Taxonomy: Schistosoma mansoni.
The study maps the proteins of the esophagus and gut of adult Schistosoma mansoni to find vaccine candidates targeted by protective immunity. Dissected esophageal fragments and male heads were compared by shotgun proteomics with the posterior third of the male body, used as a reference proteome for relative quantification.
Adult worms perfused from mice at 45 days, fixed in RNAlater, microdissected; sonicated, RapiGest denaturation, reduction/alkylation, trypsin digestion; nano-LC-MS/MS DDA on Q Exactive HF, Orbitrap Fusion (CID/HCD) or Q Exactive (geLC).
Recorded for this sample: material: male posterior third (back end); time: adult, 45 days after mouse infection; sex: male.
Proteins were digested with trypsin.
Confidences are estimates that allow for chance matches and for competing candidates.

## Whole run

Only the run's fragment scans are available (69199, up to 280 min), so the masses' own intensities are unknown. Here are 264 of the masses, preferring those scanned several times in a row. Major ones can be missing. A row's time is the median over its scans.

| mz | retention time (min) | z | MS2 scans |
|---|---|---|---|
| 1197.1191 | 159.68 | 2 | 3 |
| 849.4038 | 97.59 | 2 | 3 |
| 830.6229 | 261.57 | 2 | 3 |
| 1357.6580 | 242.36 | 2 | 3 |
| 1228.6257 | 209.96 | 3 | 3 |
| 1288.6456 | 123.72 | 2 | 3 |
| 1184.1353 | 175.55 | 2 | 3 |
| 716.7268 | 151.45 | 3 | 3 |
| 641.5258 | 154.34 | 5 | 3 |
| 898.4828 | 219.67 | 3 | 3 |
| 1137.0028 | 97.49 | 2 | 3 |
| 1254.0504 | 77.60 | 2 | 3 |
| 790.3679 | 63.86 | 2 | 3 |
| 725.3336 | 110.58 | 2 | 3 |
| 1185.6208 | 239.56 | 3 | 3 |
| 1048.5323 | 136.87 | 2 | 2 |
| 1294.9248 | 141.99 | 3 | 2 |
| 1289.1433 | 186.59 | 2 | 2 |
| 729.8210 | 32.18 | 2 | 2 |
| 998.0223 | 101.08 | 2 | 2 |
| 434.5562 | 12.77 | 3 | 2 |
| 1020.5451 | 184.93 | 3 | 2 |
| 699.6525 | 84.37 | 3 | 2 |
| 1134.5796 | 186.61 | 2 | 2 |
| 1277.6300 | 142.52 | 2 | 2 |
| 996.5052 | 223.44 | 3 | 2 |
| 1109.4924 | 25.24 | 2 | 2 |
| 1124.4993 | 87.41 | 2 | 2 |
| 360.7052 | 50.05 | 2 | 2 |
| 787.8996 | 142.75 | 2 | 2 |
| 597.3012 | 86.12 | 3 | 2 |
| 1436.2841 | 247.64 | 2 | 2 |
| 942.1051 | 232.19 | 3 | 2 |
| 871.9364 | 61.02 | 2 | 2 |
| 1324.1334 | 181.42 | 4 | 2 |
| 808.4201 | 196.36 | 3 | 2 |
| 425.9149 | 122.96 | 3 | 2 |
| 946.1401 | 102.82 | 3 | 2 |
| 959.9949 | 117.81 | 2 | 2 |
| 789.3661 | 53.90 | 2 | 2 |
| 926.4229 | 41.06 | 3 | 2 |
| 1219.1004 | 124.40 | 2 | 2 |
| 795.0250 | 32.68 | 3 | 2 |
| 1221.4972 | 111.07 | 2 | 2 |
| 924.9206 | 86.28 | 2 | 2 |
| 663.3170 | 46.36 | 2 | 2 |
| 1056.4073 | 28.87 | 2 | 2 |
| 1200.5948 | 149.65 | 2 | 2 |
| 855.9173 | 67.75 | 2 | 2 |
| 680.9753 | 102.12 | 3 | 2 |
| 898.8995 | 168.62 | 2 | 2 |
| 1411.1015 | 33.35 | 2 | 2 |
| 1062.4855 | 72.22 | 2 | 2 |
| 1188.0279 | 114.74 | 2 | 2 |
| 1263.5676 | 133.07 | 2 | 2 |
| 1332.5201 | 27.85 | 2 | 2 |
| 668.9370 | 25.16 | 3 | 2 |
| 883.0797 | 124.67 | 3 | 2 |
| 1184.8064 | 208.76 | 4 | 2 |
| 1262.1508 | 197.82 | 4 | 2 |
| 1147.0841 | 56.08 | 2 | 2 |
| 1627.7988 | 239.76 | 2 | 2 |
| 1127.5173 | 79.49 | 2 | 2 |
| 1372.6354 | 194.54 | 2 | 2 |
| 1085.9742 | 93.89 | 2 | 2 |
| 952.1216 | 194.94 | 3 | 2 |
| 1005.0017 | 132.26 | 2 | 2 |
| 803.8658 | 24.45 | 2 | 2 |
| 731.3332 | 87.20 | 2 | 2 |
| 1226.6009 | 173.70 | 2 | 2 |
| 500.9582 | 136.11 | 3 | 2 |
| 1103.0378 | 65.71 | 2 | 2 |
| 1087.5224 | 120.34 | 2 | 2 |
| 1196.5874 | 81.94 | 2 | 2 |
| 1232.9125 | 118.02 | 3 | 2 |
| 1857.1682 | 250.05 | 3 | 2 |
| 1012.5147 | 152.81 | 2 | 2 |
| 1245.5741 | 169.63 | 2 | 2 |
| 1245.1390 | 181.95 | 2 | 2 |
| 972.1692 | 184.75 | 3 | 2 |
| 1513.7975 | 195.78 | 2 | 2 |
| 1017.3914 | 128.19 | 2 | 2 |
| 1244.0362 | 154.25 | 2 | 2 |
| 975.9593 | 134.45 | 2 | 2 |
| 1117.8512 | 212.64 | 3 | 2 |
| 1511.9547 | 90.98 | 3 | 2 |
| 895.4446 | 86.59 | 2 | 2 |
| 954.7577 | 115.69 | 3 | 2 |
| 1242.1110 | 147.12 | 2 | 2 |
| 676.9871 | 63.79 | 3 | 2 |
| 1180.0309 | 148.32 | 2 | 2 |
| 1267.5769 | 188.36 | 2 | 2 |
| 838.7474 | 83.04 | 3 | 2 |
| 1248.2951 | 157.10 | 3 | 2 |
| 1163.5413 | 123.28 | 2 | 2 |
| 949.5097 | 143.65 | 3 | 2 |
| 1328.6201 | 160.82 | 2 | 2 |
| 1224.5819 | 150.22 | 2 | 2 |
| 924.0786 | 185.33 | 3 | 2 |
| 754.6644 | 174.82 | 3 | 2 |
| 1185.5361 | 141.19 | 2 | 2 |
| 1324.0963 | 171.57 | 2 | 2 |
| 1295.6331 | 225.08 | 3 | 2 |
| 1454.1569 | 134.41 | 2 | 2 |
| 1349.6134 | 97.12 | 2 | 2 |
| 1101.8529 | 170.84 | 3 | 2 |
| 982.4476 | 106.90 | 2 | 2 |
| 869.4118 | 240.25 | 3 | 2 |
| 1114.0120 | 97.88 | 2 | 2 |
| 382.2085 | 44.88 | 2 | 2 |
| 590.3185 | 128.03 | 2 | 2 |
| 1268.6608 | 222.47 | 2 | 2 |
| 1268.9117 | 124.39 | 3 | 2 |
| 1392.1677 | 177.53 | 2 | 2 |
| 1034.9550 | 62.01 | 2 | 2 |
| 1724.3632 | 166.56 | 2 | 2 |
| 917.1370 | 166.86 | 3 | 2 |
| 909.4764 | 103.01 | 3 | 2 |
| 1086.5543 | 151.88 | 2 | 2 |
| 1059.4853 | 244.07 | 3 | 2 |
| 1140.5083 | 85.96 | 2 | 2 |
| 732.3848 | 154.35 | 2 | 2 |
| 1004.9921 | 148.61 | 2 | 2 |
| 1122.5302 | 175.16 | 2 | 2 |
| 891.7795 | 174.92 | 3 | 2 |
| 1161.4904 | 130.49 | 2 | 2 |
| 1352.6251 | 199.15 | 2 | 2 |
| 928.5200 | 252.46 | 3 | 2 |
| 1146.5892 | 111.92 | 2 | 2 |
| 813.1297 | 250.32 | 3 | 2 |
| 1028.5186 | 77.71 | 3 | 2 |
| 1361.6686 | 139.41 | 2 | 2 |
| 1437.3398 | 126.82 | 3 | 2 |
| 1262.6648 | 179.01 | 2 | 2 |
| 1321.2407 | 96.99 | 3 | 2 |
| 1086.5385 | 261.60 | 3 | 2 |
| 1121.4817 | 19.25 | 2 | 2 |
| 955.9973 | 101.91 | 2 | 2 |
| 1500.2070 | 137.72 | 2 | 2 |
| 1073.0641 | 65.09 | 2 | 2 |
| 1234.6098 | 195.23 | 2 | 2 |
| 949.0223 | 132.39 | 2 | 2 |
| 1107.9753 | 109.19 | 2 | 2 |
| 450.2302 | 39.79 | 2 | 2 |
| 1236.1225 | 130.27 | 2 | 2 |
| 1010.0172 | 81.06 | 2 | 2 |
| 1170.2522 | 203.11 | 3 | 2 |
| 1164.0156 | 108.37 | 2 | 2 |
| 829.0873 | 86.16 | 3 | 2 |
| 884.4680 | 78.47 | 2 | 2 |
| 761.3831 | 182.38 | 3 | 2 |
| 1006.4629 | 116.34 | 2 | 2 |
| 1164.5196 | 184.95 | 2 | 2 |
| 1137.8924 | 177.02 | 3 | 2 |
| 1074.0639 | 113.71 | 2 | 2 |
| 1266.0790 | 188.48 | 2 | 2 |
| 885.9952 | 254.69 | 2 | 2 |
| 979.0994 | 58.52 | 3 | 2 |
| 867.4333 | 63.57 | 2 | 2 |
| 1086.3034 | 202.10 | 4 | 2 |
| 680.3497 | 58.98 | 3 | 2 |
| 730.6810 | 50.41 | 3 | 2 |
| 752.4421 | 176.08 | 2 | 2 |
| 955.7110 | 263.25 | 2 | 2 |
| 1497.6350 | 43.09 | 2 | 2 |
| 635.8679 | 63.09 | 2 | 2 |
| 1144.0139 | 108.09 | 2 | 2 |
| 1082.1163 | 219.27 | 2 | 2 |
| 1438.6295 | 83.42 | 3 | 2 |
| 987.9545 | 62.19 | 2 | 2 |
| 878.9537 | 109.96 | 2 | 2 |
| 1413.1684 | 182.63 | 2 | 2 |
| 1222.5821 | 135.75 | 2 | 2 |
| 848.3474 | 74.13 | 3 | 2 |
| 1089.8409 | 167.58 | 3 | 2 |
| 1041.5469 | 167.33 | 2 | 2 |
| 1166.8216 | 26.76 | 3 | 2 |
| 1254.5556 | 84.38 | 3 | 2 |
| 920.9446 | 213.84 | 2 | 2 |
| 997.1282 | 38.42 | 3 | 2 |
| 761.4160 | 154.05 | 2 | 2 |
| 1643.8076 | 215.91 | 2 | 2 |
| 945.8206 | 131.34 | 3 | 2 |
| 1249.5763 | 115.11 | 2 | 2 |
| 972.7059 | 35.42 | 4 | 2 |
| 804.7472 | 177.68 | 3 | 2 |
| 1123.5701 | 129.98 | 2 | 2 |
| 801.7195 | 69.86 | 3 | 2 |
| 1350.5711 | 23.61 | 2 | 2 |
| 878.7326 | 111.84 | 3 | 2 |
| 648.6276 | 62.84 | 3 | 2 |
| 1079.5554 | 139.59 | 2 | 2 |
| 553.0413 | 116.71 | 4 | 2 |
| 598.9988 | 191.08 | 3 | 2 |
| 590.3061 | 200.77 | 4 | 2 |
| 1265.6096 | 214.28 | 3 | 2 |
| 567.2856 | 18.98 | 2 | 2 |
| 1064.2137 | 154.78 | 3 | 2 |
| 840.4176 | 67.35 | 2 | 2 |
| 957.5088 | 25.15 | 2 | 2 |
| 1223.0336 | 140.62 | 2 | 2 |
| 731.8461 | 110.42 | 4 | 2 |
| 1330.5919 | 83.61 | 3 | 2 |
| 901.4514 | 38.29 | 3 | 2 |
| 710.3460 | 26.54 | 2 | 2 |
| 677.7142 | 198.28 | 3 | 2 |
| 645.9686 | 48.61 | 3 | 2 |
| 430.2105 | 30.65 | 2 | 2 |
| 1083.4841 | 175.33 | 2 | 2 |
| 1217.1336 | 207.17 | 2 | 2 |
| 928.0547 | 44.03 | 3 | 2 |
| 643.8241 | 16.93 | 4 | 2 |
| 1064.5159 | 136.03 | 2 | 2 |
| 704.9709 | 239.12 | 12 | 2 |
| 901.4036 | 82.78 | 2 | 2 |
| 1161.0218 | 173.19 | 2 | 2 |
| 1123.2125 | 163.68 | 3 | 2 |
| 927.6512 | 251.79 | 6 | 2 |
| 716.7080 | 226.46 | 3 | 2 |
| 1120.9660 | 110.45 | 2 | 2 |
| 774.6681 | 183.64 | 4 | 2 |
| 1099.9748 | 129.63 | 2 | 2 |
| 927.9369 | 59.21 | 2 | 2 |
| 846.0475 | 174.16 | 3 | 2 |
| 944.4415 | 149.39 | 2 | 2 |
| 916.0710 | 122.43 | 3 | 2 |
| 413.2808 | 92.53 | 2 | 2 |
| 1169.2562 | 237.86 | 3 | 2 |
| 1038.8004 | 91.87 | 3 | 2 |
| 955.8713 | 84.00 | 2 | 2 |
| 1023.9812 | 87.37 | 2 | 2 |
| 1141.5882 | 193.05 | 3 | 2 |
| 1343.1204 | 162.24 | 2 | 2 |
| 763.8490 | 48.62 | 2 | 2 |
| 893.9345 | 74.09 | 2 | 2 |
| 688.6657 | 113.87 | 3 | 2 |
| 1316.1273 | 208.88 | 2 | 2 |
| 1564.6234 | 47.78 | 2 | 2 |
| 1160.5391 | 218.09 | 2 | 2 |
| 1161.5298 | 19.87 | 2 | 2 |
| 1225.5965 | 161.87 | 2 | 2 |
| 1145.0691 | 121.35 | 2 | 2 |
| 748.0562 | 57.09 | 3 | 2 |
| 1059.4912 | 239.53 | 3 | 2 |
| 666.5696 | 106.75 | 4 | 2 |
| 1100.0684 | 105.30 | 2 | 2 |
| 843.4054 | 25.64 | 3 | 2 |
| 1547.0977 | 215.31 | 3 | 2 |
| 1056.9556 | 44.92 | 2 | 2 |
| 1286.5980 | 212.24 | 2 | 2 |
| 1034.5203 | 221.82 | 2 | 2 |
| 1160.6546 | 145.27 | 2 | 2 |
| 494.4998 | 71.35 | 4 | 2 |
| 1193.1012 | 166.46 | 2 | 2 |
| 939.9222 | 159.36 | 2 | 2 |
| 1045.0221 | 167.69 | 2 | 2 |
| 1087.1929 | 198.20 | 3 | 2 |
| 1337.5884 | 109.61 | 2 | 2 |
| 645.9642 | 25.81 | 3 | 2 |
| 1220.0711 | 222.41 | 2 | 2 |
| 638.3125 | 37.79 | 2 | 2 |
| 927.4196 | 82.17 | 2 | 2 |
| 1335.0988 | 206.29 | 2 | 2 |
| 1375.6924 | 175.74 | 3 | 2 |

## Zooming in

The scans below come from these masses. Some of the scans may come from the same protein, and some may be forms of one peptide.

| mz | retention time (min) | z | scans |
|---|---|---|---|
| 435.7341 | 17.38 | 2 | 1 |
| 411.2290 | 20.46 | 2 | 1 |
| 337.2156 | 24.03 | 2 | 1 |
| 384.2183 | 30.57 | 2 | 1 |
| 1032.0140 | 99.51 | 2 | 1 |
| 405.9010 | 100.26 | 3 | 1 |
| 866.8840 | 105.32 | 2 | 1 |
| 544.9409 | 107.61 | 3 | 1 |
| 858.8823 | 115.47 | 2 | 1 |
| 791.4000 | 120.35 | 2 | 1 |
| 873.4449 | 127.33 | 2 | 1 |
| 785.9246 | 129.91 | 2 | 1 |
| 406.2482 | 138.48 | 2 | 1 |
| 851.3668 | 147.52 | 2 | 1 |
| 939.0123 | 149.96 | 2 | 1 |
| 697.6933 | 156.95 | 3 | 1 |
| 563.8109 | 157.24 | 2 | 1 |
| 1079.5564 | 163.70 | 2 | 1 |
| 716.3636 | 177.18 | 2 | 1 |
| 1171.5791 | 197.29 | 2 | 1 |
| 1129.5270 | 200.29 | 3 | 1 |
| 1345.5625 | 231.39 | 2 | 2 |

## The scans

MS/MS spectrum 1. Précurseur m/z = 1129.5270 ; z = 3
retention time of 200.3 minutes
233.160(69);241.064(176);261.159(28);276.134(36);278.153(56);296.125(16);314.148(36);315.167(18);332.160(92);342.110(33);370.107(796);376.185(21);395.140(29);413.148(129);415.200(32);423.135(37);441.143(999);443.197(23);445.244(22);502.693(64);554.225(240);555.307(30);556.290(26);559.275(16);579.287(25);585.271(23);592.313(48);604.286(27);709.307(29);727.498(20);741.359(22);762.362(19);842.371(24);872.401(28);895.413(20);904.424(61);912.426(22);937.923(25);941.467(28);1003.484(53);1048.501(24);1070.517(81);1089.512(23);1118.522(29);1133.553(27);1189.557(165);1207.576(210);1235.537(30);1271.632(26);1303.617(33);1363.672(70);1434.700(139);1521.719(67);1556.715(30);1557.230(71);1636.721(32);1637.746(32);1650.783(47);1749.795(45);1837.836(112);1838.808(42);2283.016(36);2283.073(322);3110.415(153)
Peptide call: FLDTFTSQPLVC[Carbamidomethyl]DLNSDMIADVYGEVSGHR
Match probability: 90%
Also possible: none in contention
Peaks accounted for: y5 = 555.307; y5^2 = 278.153; y7 +GE = 741.359; y8 +Y = 904.424; y9 +V = 1003.484; y10 +D = 1118.522; y11 +A = 1189.557; y16 = 1749.795; b2 +FL = 261.159; b3 +D = 376.185; b10-NH3 = 1133.553

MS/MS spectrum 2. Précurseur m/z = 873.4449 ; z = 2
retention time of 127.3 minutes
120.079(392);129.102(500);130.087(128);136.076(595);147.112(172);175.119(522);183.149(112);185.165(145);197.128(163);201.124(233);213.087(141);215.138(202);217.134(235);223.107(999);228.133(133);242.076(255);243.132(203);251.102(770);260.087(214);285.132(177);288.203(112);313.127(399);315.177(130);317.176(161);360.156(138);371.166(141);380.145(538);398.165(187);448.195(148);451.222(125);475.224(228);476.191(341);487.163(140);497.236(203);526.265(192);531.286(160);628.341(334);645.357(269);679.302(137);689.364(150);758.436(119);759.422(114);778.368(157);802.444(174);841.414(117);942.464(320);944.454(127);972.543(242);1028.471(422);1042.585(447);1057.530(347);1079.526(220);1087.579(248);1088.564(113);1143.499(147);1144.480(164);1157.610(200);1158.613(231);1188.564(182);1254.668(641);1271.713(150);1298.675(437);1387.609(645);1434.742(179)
Peptide call: LNADKFLSGEYTIM[Oxidation]K
Match probability: 90%
Also possible: none in contention
Peaks accounted for: y1 +K = 147.112; y8 = 944.454; y9 +L = 1057.530; b2 +LN = 228.133; b6 = 689.364; b7 +L = 802.444; y1-H2O = 129.102; y1-NH3 = 130.087; b13-H2O = 1434.742; F immonium = 120.079; Y immonium = 136.076
Further peaks fit a co-eluting peptide: DGSVPFDSYVIC[Carbamidomethyl]C[Carbamidomethyl]AR/2 at m/z 873.38, with y1 = 175.119; b3 = 260.087; y5 = 679.302; y6 = 778.368; y8 = 1028.471; y9 = 1143.499; y11 = 1387.609

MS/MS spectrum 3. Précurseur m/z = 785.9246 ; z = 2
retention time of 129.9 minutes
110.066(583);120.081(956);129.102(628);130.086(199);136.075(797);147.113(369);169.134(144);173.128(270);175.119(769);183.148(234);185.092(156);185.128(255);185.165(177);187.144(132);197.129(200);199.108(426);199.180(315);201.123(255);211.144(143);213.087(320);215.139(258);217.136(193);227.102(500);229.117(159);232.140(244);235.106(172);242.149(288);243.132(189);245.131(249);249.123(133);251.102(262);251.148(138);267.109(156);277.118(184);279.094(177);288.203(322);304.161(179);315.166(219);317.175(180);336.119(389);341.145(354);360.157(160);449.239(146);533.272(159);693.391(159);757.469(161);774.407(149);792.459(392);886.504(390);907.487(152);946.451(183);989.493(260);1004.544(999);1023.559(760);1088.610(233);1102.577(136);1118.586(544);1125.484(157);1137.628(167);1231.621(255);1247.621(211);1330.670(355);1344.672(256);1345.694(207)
Peptide call: IIPENPDVEIYLR
Match probability: 99%
Also possible: none in contention
Peaks accounted for: y1 +R = 175.119; y2 +L = 288.203; y5 +EIY = 693.391; y6 +V = 792.459; y7 +D = 907.487; y8 +P = 1004.544; y9 +N = 1118.586; y10 +E = 1247.621; y11 +P = 1344.672; b9-H2O = 989.493; b10-H2O = 1102.577; a2 = 199.180; internal-PEN = 341.145; Y immonium = 136.075

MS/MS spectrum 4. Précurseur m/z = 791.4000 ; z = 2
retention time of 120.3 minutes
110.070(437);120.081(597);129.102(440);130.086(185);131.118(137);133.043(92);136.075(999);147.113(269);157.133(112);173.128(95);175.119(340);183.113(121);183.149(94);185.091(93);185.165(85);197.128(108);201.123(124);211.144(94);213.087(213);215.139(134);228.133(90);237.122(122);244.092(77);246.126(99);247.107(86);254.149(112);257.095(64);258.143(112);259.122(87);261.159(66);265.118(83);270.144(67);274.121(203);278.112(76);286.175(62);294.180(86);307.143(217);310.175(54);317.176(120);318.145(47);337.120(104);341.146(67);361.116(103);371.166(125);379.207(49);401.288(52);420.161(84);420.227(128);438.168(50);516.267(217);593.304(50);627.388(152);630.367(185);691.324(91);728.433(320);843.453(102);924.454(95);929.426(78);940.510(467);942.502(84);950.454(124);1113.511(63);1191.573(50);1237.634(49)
Peptide call: NELPEEVSGVHIMK
Match probability: 25%
Also possible: none in contention
Peaks accounted for: y1 +K = 147.113; b2 +NE = 244.092; b11 = 1191.573; y1-H2O = 129.102; y1-NH3 = 130.086; H immonium = 110.070

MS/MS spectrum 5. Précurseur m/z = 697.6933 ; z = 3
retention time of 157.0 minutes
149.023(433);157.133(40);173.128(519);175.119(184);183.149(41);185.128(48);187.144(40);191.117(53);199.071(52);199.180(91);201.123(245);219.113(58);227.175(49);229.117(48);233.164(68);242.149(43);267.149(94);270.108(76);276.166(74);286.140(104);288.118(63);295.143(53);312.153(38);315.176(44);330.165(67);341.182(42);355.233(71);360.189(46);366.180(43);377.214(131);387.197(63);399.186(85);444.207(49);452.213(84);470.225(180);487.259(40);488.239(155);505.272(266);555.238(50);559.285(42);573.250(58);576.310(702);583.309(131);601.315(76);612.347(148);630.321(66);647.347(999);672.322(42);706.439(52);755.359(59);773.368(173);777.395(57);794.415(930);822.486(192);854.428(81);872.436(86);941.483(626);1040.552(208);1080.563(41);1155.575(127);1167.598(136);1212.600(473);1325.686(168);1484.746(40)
Peptide call: TIESGPGRQLGAM[Oxidation]LRM[Oxidation]VSR
Match probability: 25%
Also possible: none in contention
Peaks accounted for: y1 +R = 175.119; y10^2 = 583.309; y11^2 +Q = 647.347; b5 = 488.239; b12 = 1167.598; b5-H2O = 470.225; a2 = 187.144

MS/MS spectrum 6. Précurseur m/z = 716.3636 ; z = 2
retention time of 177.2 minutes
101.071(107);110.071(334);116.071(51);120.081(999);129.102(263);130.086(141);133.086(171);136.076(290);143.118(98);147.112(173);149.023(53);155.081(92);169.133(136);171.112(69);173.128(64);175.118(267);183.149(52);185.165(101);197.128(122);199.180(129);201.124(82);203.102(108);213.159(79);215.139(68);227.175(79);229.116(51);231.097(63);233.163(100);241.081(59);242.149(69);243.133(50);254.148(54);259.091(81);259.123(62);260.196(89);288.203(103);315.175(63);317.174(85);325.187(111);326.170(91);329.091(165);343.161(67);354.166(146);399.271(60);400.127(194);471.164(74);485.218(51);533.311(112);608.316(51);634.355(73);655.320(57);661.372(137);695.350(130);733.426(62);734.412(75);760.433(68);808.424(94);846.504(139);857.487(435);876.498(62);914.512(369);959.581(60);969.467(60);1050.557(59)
Peptide call: no confident match

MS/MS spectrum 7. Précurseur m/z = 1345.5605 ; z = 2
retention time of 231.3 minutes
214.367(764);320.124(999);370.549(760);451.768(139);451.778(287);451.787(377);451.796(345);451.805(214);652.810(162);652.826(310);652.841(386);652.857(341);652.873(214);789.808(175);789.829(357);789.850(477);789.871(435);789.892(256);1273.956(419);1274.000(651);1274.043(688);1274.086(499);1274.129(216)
Peptide call: DFGFFNSDINDLFDNFENEYLD
Match probability: 60%
Also possible: none in contention
Peaks accounted for: b3 +DFG = 320.124

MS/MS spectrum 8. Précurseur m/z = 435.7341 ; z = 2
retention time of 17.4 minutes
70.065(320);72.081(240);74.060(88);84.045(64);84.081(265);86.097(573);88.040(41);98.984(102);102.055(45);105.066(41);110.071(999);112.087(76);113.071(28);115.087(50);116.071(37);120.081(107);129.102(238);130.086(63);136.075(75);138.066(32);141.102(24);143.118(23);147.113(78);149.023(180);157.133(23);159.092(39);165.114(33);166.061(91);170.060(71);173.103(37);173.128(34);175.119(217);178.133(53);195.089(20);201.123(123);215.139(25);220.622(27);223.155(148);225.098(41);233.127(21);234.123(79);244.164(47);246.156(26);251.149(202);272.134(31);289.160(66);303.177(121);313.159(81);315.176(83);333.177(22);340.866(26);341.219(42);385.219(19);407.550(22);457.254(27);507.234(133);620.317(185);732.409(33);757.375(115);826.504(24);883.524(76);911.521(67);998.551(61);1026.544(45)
Peptide call: LHITC[Carbamidomethyl]AR
Match probability: 98%
Also possible: none in contention
Peaks accounted for: y1 +R = 175.119; y2 +A = 246.156; y4 +TC[Carbamidomethyl] = 507.234; y5 +I = 620.317; y6 +H = 757.375; b2 +LH = 251.149; b5^2 +ITC[Carbamidomethyl] = 313.159; a2 = 223.155; internal-IT = 215.139; T immonium = 74.060; L/I immonium = 86.097; H immonium = 110.071; R-NH3 immonium = 112.087

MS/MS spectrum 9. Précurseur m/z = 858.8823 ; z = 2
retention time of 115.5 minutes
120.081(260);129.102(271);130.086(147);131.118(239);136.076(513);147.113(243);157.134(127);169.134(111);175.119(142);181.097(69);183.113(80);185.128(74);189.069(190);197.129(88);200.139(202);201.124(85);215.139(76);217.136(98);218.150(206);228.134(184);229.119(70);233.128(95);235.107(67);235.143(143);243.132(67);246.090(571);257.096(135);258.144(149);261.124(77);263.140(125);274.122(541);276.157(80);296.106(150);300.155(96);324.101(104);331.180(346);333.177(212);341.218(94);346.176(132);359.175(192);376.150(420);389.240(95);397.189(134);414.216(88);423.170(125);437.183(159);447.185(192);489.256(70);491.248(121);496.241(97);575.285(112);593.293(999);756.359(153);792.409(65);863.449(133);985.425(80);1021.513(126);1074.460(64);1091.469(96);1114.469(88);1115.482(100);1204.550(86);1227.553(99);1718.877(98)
Peptide call: MGGLMLEDNYPYDAK
Match probability: 99%
Also possible: none in contention
Peaks accounted for: y1 +K = 147.113; y2 +A = 218.150; y3 +D = 333.177; y4 +Y = 496.241; y5 +P = 593.293; y6 +Y = 756.359; y8 +DN = 985.425; y9 +E = 1114.469; y10 +L = 1227.553; b2 +MG = 189.069; b3 +G = 246.090; b4 +L = 359.175; y1-H2O = 129.102; y1-NH3 = 130.086; y2-H2O = 200.139; y2-NH3 = 201.124; y5-H2O = 575.285; a4 = 331.180; internal-GGL = 228.134; internal-PYD = 376.150; internal-PYDA = 447.185; Y immonium = 136.076; y9 M+1 = 1115.482

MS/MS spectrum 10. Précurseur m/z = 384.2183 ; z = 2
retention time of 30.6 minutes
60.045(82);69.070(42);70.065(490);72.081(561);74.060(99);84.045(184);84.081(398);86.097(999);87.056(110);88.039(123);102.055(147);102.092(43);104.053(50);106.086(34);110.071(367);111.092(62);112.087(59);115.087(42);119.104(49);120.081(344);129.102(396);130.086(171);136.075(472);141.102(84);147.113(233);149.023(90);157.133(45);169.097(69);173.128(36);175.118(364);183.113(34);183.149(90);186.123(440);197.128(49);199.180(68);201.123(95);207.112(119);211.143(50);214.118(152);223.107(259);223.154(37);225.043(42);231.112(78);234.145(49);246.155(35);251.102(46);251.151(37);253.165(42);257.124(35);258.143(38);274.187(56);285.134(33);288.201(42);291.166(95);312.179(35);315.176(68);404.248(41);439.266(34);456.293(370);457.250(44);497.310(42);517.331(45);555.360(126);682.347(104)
Peptide call: SYLIGSK
Match probability: 98%
Also possible: none in contention
Peaks accounted for: y1 +K = 147.113; y2 +S = 234.145; y3 +G = 291.166; y4 +I = 404.248; y5 +L = 517.331; b2 +SY = 251.102; y1-H2O = 129.102; y1-NH3 = 130.086; a1 = 60.045; a2 = 223.107; internal-IGS = 258.143; K-NH3 immonium = 84.081; L/I immonium = 86.097; Y immonium = 136.075

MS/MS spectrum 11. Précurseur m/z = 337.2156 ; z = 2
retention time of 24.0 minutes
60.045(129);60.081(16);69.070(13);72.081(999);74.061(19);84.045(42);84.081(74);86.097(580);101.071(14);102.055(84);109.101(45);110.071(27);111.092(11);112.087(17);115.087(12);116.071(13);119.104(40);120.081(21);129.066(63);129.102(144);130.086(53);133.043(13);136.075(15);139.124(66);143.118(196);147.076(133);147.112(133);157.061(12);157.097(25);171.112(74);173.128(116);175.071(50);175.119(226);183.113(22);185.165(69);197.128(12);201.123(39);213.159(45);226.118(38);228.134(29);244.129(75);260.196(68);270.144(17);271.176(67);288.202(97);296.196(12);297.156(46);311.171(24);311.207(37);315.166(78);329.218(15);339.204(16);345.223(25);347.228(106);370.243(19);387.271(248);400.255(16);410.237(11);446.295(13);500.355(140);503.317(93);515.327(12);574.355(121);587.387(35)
Peptide call: VAGVSLK
Match probability: 99%
Also possible: none in contention
Peaks accounted for: y1 +K = 147.112; y2 +L = 260.196; y3 +S = 347.228; y4 +V = 446.295; y5 +G = 503.317; y6 +A = 574.355; b2 +VA = 171.112; b3 +G = 228.134; y1-H2O = 129.102; y1-NH3 = 130.086; y3-H2O = 329.218; a2 = 143.118; internal-AG-CO = 101.071; internal-AG = 129.066; internal-GV = 157.097; internal-SL-CO = 173.128; internal-SL-H2O = 183.113; internal-SL = 201.123; internal-GVS-H2O = 226.118; internal-GVS = 244.129; internal-AGVS = 315.166; S immonium = 60.045; V immonium = 72.081; K-NH3 immonium = 84.081; L/I immonium = 86.097

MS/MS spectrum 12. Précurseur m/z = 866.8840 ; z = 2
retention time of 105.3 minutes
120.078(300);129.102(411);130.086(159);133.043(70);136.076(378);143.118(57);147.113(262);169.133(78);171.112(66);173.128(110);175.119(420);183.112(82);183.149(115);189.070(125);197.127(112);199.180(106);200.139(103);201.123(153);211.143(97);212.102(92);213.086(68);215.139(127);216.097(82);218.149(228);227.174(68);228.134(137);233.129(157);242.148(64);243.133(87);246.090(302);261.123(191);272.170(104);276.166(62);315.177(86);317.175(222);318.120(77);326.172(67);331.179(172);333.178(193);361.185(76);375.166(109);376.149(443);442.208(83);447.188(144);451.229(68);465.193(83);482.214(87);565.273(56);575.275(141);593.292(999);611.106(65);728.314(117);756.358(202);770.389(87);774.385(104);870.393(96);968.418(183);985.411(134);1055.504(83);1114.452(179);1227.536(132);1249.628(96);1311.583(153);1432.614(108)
Against scan 9, the neutral mass is about 16.00 Da heavier. The peaks in common include scan 9's y1, y2, y3, y5, y6, y8, y9 and y10.
Peptide call: MGGLM[Oxidation]LEDNYPYDAK
Match probability: 99%
Also possible: none in contention
Peaks accounted for: y1 +K = 147.113; y2 +A = 218.149; y3 +D = 333.178; y5 +PY = 593.292; y6 +Y = 756.358; y7 +N = 870.393; y8 +D = 985.411; y9 +E = 1114.452; y10 +L = 1227.536; b2 +MG = 189.070; b3 +G = 246.090; y1-H2O = 129.102; y1-NH3 = 130.086; y2-H2O = 200.139; y2-NH3 = 201.123; y5-H2O = 575.275; y8-NH3 = 968.418; b5-CH4SO = 442.208; internal-GGL = 228.134; internal-NYP = 375.166; internal-PYD = 376.149; internal-PYDA = 447.188; Y immonium = 136.076

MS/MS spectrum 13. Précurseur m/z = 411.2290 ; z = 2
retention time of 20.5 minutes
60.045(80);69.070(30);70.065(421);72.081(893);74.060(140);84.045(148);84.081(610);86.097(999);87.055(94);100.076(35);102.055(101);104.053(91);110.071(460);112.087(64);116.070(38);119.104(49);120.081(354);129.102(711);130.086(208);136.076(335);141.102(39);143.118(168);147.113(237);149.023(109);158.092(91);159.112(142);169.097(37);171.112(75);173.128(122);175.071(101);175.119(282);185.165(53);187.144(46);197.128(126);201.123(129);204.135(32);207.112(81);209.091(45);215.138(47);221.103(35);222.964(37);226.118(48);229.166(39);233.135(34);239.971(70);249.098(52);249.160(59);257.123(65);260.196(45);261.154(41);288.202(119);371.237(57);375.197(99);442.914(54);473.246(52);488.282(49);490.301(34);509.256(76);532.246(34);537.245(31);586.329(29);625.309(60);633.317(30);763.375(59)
Peptide call: VAYIGGNK
Match probability: 99%
Also possible: none in contention
Peaks accounted for: y1 +K = 147.113; y2 +N = 261.154; y4 +GG = 375.197; y5 +I = 488.282; b2 +VA = 171.112; y1-H2O = 129.102; y1-NH3 = 130.086; a2 = 143.118; V immonium = 72.081; K-NH3 immonium = 84.081; L/I immonium = 86.097; N immonium = 87.055; Y immonium = 136.076

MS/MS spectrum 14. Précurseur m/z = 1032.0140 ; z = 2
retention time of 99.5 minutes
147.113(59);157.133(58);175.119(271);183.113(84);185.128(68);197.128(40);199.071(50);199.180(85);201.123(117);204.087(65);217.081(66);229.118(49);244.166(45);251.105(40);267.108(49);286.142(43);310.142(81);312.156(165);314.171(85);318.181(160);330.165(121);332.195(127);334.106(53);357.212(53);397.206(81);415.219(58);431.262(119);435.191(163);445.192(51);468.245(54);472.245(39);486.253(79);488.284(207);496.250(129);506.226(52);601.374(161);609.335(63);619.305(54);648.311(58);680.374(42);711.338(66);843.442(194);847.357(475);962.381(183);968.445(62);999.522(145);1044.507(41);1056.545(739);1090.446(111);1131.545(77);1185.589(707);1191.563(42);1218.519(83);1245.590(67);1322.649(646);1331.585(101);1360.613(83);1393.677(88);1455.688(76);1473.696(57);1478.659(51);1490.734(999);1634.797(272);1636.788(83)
Peptide call: LSEVGSPAHEGGVYAISFSR
Match probability: 99%
Also possible: none in contention
Peaks accounted for: y1 +R = 175.119; y4 +SFS = 496.250; y5 +I = 609.335; y6 +A = 680.374; y7 +Y = 843.442; y9 +GV = 999.522; y10 +G = 1056.545; y11 +E = 1185.589; y12 +H = 1322.649; y13 +A = 1393.677; y14 +P = 1490.734; y16 +GS = 1634.797; b2 +LS = 201.123; b3 +E = 330.165; b5 +VG = 486.253; y14-NH3 = 1473.696; b2-H2O = 183.113; b3-H2O = 312.156; b5-H2O = 468.245; b17-H2O = 1636.788; internal-AI-CO = 157.133; internal-AI = 185.128; internal-SE-H2O = 199.071; internal-SE = 217.081; internal-EV = 229.118; internal-HE = 267.108; internal-EVG = 286.142

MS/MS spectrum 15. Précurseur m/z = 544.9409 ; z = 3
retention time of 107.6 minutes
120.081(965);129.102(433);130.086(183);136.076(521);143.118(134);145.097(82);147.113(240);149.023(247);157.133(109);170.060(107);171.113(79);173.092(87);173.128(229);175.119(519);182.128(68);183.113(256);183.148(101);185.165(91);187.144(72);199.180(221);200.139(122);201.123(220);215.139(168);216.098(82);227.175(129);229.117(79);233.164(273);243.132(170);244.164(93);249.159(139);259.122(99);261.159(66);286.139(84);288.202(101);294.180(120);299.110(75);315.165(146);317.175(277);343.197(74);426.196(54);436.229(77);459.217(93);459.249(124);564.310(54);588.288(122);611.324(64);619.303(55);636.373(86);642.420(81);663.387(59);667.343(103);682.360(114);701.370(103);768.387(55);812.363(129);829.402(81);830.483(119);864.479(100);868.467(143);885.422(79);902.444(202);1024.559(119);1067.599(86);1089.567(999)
Peptide call: no reliable match

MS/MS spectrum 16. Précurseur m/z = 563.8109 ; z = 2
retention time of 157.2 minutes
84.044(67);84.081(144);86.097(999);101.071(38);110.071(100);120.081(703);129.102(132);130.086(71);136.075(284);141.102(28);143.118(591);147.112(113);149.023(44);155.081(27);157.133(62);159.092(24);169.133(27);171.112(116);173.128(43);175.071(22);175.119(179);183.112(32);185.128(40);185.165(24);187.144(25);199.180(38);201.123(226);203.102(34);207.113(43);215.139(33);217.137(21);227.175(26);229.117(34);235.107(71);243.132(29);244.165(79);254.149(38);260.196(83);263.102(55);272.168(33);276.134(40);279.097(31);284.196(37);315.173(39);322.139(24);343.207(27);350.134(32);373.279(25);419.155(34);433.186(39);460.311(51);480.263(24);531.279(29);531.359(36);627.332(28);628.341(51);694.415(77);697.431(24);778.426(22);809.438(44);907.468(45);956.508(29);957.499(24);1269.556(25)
Peptide call: GIFDYASLLK
Match probability: 99%
Also possible: none in contention
Peaks accounted for: y1 +K = 147.112; y2 +L = 260.196; y3 +L = 373.279; y4 +S = 460.311; y6 +YA = 694.415; y7 +D = 809.438; y8 +F = 956.508; b2 +GI = 171.112; y1-H2O = 129.102; y1-NH3 = 130.086; a2 = 143.118; internal-SL-CO = 173.128; internal-SL-H2O = 183.112; internal-LL-CO = 199.180; internal-SL = 201.123; internal-YA-CO = 207.113; internal-LL = 227.175; internal-YA = 235.107; internal-FD = 263.102; internal-DY = 279.097; internal-YAS = 322.139; internal-DYA = 350.134; K-NH3 immonium = 84.081; L/I immonium = 86.097; F immonium = 120.081; Y immonium = 136.075

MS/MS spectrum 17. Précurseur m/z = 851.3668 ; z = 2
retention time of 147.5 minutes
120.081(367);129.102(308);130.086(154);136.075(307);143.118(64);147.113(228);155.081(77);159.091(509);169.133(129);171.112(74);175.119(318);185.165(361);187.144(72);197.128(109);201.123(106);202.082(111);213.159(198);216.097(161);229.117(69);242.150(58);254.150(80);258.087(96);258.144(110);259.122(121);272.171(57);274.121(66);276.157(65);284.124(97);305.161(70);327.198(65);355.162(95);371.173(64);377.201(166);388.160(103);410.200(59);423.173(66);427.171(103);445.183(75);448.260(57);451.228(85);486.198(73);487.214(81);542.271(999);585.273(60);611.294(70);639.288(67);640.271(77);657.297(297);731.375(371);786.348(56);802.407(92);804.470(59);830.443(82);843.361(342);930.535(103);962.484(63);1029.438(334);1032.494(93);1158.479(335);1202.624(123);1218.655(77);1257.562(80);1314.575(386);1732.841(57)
Peptide call: NSWGVEWGEN[Deamidated]GYFR
Match probability: 99%
Also possible: none in contention
Peaks accounted for: y1 +R = 175.119; y4 +GYF = 542.271; y5 +N[Deamidated] = 657.297; y6 +E = 786.348; y7 +G = 843.361; y8 +W = 1029.438; y9 +E = 1158.479; y10 +V = 1257.562; y11 +G = 1314.575; b2 +NS = 202.082; b3 +W = 388.160; b4 +G = 445.183; y2-NH3 = 305.161; y5-NH3 = 640.271; b4-H2O = 427.171; internal-VE-CO = 201.123; internal-VE = 229.117; internal-SW = 274.121; F immonium = 120.081; Y immonium = 136.075; W immonium = 159.091

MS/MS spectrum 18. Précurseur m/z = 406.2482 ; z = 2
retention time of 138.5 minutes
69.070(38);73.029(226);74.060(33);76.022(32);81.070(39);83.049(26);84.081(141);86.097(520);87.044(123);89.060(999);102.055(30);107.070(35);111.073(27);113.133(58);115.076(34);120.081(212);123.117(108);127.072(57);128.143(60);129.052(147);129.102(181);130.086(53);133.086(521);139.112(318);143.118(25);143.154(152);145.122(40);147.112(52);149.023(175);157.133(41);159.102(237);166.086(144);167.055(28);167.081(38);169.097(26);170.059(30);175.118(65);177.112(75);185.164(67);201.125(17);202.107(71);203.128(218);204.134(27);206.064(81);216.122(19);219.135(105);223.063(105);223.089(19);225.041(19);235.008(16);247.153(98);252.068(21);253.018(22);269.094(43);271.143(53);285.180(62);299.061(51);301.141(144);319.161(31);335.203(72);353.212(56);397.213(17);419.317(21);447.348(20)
Peptide call: unassigned

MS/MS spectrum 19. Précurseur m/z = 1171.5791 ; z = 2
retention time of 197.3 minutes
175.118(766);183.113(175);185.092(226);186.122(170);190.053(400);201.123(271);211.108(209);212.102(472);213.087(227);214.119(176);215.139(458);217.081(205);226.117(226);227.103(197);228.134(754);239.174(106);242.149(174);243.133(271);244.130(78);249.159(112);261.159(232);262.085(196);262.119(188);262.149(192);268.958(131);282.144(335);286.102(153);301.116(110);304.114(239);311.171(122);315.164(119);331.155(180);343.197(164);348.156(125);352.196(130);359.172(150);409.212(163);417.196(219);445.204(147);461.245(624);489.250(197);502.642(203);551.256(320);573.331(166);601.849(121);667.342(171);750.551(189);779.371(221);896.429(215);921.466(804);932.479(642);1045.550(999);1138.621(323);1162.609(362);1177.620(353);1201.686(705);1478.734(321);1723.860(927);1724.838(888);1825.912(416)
Peptide call: no confident match

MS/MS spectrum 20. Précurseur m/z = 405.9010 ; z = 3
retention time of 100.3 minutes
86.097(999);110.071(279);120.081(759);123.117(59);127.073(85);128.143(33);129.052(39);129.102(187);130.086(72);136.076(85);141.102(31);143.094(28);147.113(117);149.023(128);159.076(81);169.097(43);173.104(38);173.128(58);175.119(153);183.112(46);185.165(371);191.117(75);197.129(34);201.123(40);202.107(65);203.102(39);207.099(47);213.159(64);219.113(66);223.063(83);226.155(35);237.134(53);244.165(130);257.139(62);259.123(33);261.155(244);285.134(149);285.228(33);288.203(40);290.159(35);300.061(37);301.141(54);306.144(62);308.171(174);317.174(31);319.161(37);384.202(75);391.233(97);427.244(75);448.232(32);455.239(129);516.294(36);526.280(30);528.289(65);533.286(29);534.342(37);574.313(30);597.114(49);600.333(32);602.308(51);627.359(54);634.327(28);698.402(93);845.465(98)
Peptide call: VLSAFAVHFPK
Match probability: 99%
Also possible: none in contention
Peaks accounted for: y1 +K = 147.113; y2 +P = 244.165; y3 +F = 391.233; y4 +H = 528.289; y5 +V = 627.359; y6 +A = 698.402; y7 +F = 845.465; b2 +VL = 213.159; y1-H2O = 129.102; y1-NH3 = 130.086; y2-H2O = 226.155; a2 = 185.165; internal-SA = 159.076; internal-LS-CO = 173.128; internal-LS-H2O = 183.112; internal-AF-CO = 191.117; internal-LS = 201.123; internal-AF = 219.113; internal-VH = 237.134; internal-HF-CO = 257.139; internal-HF = 285.134; internal-SAF = 306.144; internal-AVH = 308.171; internal-VHF = 384.202; internal-FAVH = 455.239; L/I immonium = 86.097; H immonium = 110.071; F immonium = 120.081

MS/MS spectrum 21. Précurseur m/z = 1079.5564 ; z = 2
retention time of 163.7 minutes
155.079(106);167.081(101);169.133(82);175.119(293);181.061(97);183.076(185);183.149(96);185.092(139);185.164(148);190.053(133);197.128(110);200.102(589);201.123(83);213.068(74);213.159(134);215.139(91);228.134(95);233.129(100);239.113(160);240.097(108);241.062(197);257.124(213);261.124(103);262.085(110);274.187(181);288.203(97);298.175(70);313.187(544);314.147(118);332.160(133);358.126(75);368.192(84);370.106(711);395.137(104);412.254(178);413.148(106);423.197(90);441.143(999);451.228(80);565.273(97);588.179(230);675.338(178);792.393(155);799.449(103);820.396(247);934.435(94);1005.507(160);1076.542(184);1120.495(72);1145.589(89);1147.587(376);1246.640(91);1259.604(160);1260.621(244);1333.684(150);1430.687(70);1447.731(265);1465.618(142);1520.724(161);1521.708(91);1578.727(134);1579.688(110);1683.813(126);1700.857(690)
Peptide call: AQIVINPYPLDNPSAWTMK
Match probability: 90%
Also possible: none in contention
Peaks accounted for: y4 = 565.273; y7 +PSA = 820.396; y8 +N = 934.435; y11 +PLD = 1259.604; b2 +AQ = 200.102; b3 +I = 313.187; b4 +V = 412.254; y2-NH3 = 261.124; b2-NH3 = 183.076

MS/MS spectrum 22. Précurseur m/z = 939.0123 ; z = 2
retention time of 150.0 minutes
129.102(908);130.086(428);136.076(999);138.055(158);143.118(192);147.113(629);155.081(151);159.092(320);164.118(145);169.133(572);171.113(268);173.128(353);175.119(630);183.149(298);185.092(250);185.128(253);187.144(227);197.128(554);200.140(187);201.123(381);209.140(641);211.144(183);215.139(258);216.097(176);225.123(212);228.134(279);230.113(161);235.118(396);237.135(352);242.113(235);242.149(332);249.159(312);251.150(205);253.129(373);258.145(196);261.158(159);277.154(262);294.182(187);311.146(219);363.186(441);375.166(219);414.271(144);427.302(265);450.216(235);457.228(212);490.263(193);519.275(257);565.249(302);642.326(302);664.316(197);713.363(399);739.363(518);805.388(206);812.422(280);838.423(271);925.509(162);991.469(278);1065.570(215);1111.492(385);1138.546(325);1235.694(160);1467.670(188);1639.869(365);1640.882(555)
Peptide call: YLLDHAVLLVGYGVSEK selected as M+1
Match probability: 99%
Also possible: none in contention
Peaks accounted for: y1 +K = 147.113; y3 +SE = 363.186; y5 +GV = 519.275; y7 +GY = 739.363; y8 +V = 838.423; b2 +YL = 277.154; b5 +LDH = 642.326; b6 +A = 713.363; b7 +V = 812.422; b8 +L = 925.509; y1-H2O = 129.102; y1-NH3 = 130.086; y2-H2O = 258.145; a2 = 249.159; Y immonium = 136.076

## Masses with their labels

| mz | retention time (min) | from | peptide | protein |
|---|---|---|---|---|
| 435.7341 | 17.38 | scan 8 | LHITC[Carbamidomethyl]AR | WD-repeat protein, putative (A0A3Q0KHR2) |
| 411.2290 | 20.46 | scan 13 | VAYIGGNK | T-cell immunomodulatory protein (A0A3Q0KUC6) |
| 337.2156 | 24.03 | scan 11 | VAGVSLK | Small ribosomal subunit protein uS12 (G4VRC6) |
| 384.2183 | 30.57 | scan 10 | SYLIGSK | peptidylglycine monooxygenase (Q86QQ6) |
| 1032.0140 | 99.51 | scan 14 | LSEVGSPAHEGGVYAISFSR | WD-repeat protein, putative (A0A3Q0KHR2) |
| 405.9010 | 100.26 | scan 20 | VLSAFAVHFPK | Gh regulated tbc protein-1, putative (A0A3Q0KBH2) |
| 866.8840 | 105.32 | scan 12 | MGGLM[Oxidation]LEDNYPYDAK | CL1 |
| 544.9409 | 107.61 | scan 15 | unknown | - |
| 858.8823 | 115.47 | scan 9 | MGGLMLEDNYPYDAK | CL1 |
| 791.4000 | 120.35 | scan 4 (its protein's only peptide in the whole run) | NELPEEVSGVHIMK (only a guess) | Uncharacterized protein (G4VGH0), if the peptide is right (rests on one peptide) |
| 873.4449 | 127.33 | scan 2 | LNADKFLSGEYTIM[Oxidation]K | Eukaryotic translation initiation factor 3 subunit A (G4V5Q4) |
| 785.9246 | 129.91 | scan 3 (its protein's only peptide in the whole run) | IIPENPDVEIYLR | Methyltransf_25 domain-containing protein (A0A5K4F5U1) (rests on one peptide) |
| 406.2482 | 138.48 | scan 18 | unknown | - |
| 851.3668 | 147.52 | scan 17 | NSWGVEWGEN[Deamidated]GYFR | CL1 |
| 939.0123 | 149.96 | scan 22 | YLLDHAVLLVGYGVSEK selected as M+1 | CL1 |
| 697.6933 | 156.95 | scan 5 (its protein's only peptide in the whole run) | TIESGPGRQLGAM[Oxidation]LRM[Oxidation]VSR (only a guess) | [acyl-carrier-protein] S-malonyltransferase (A0A3Q0KHI9), if the peptide is right (rests on one peptide) |
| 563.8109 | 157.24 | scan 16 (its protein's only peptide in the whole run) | GIFDYASLLK | Ubiquitin-conjugating enzyme E2 Z (G4V774) (rests on one peptide) |
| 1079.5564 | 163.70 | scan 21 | AQIVINPYPLDNPSAWTMK | T-cell immunomodulatory protein (A0A3Q0KUC6) |
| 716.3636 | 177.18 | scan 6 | unknown | - |
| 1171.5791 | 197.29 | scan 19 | unknown | - |
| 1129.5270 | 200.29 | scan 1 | FLDTFTSQPLVC[Carbamidomethyl]DLNSDMIADVYGEVSGHR | T-cell immunomodulatory protein (A0A3Q0KUC6) |
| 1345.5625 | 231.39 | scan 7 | DFGFFNSDINDLFDNFENEYLD (uncertain) | peptidylglycine monooxygenase (Q86QQ6), if the peptide is right |

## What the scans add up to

- Scans 1, 13 and 21: 3 peptides of T-cell immunomodulatory protein (A0A3Q0KUC6). These scans cover residues 152-189 and 595-613 of its 669 residues.
- Scans 8 and 14: 2 peptides of WD-repeat protein, putative (A0A3Q0KHR2). These scans cover residues 223-242 and 325-331 of its 620 residues.
- Scans 9, 12, 17 and 22: 3 peptides of Cathepsin L (CL1, Q26534). These scans cover residues 182-196, 261-277 and 286-299 of its 319 residues.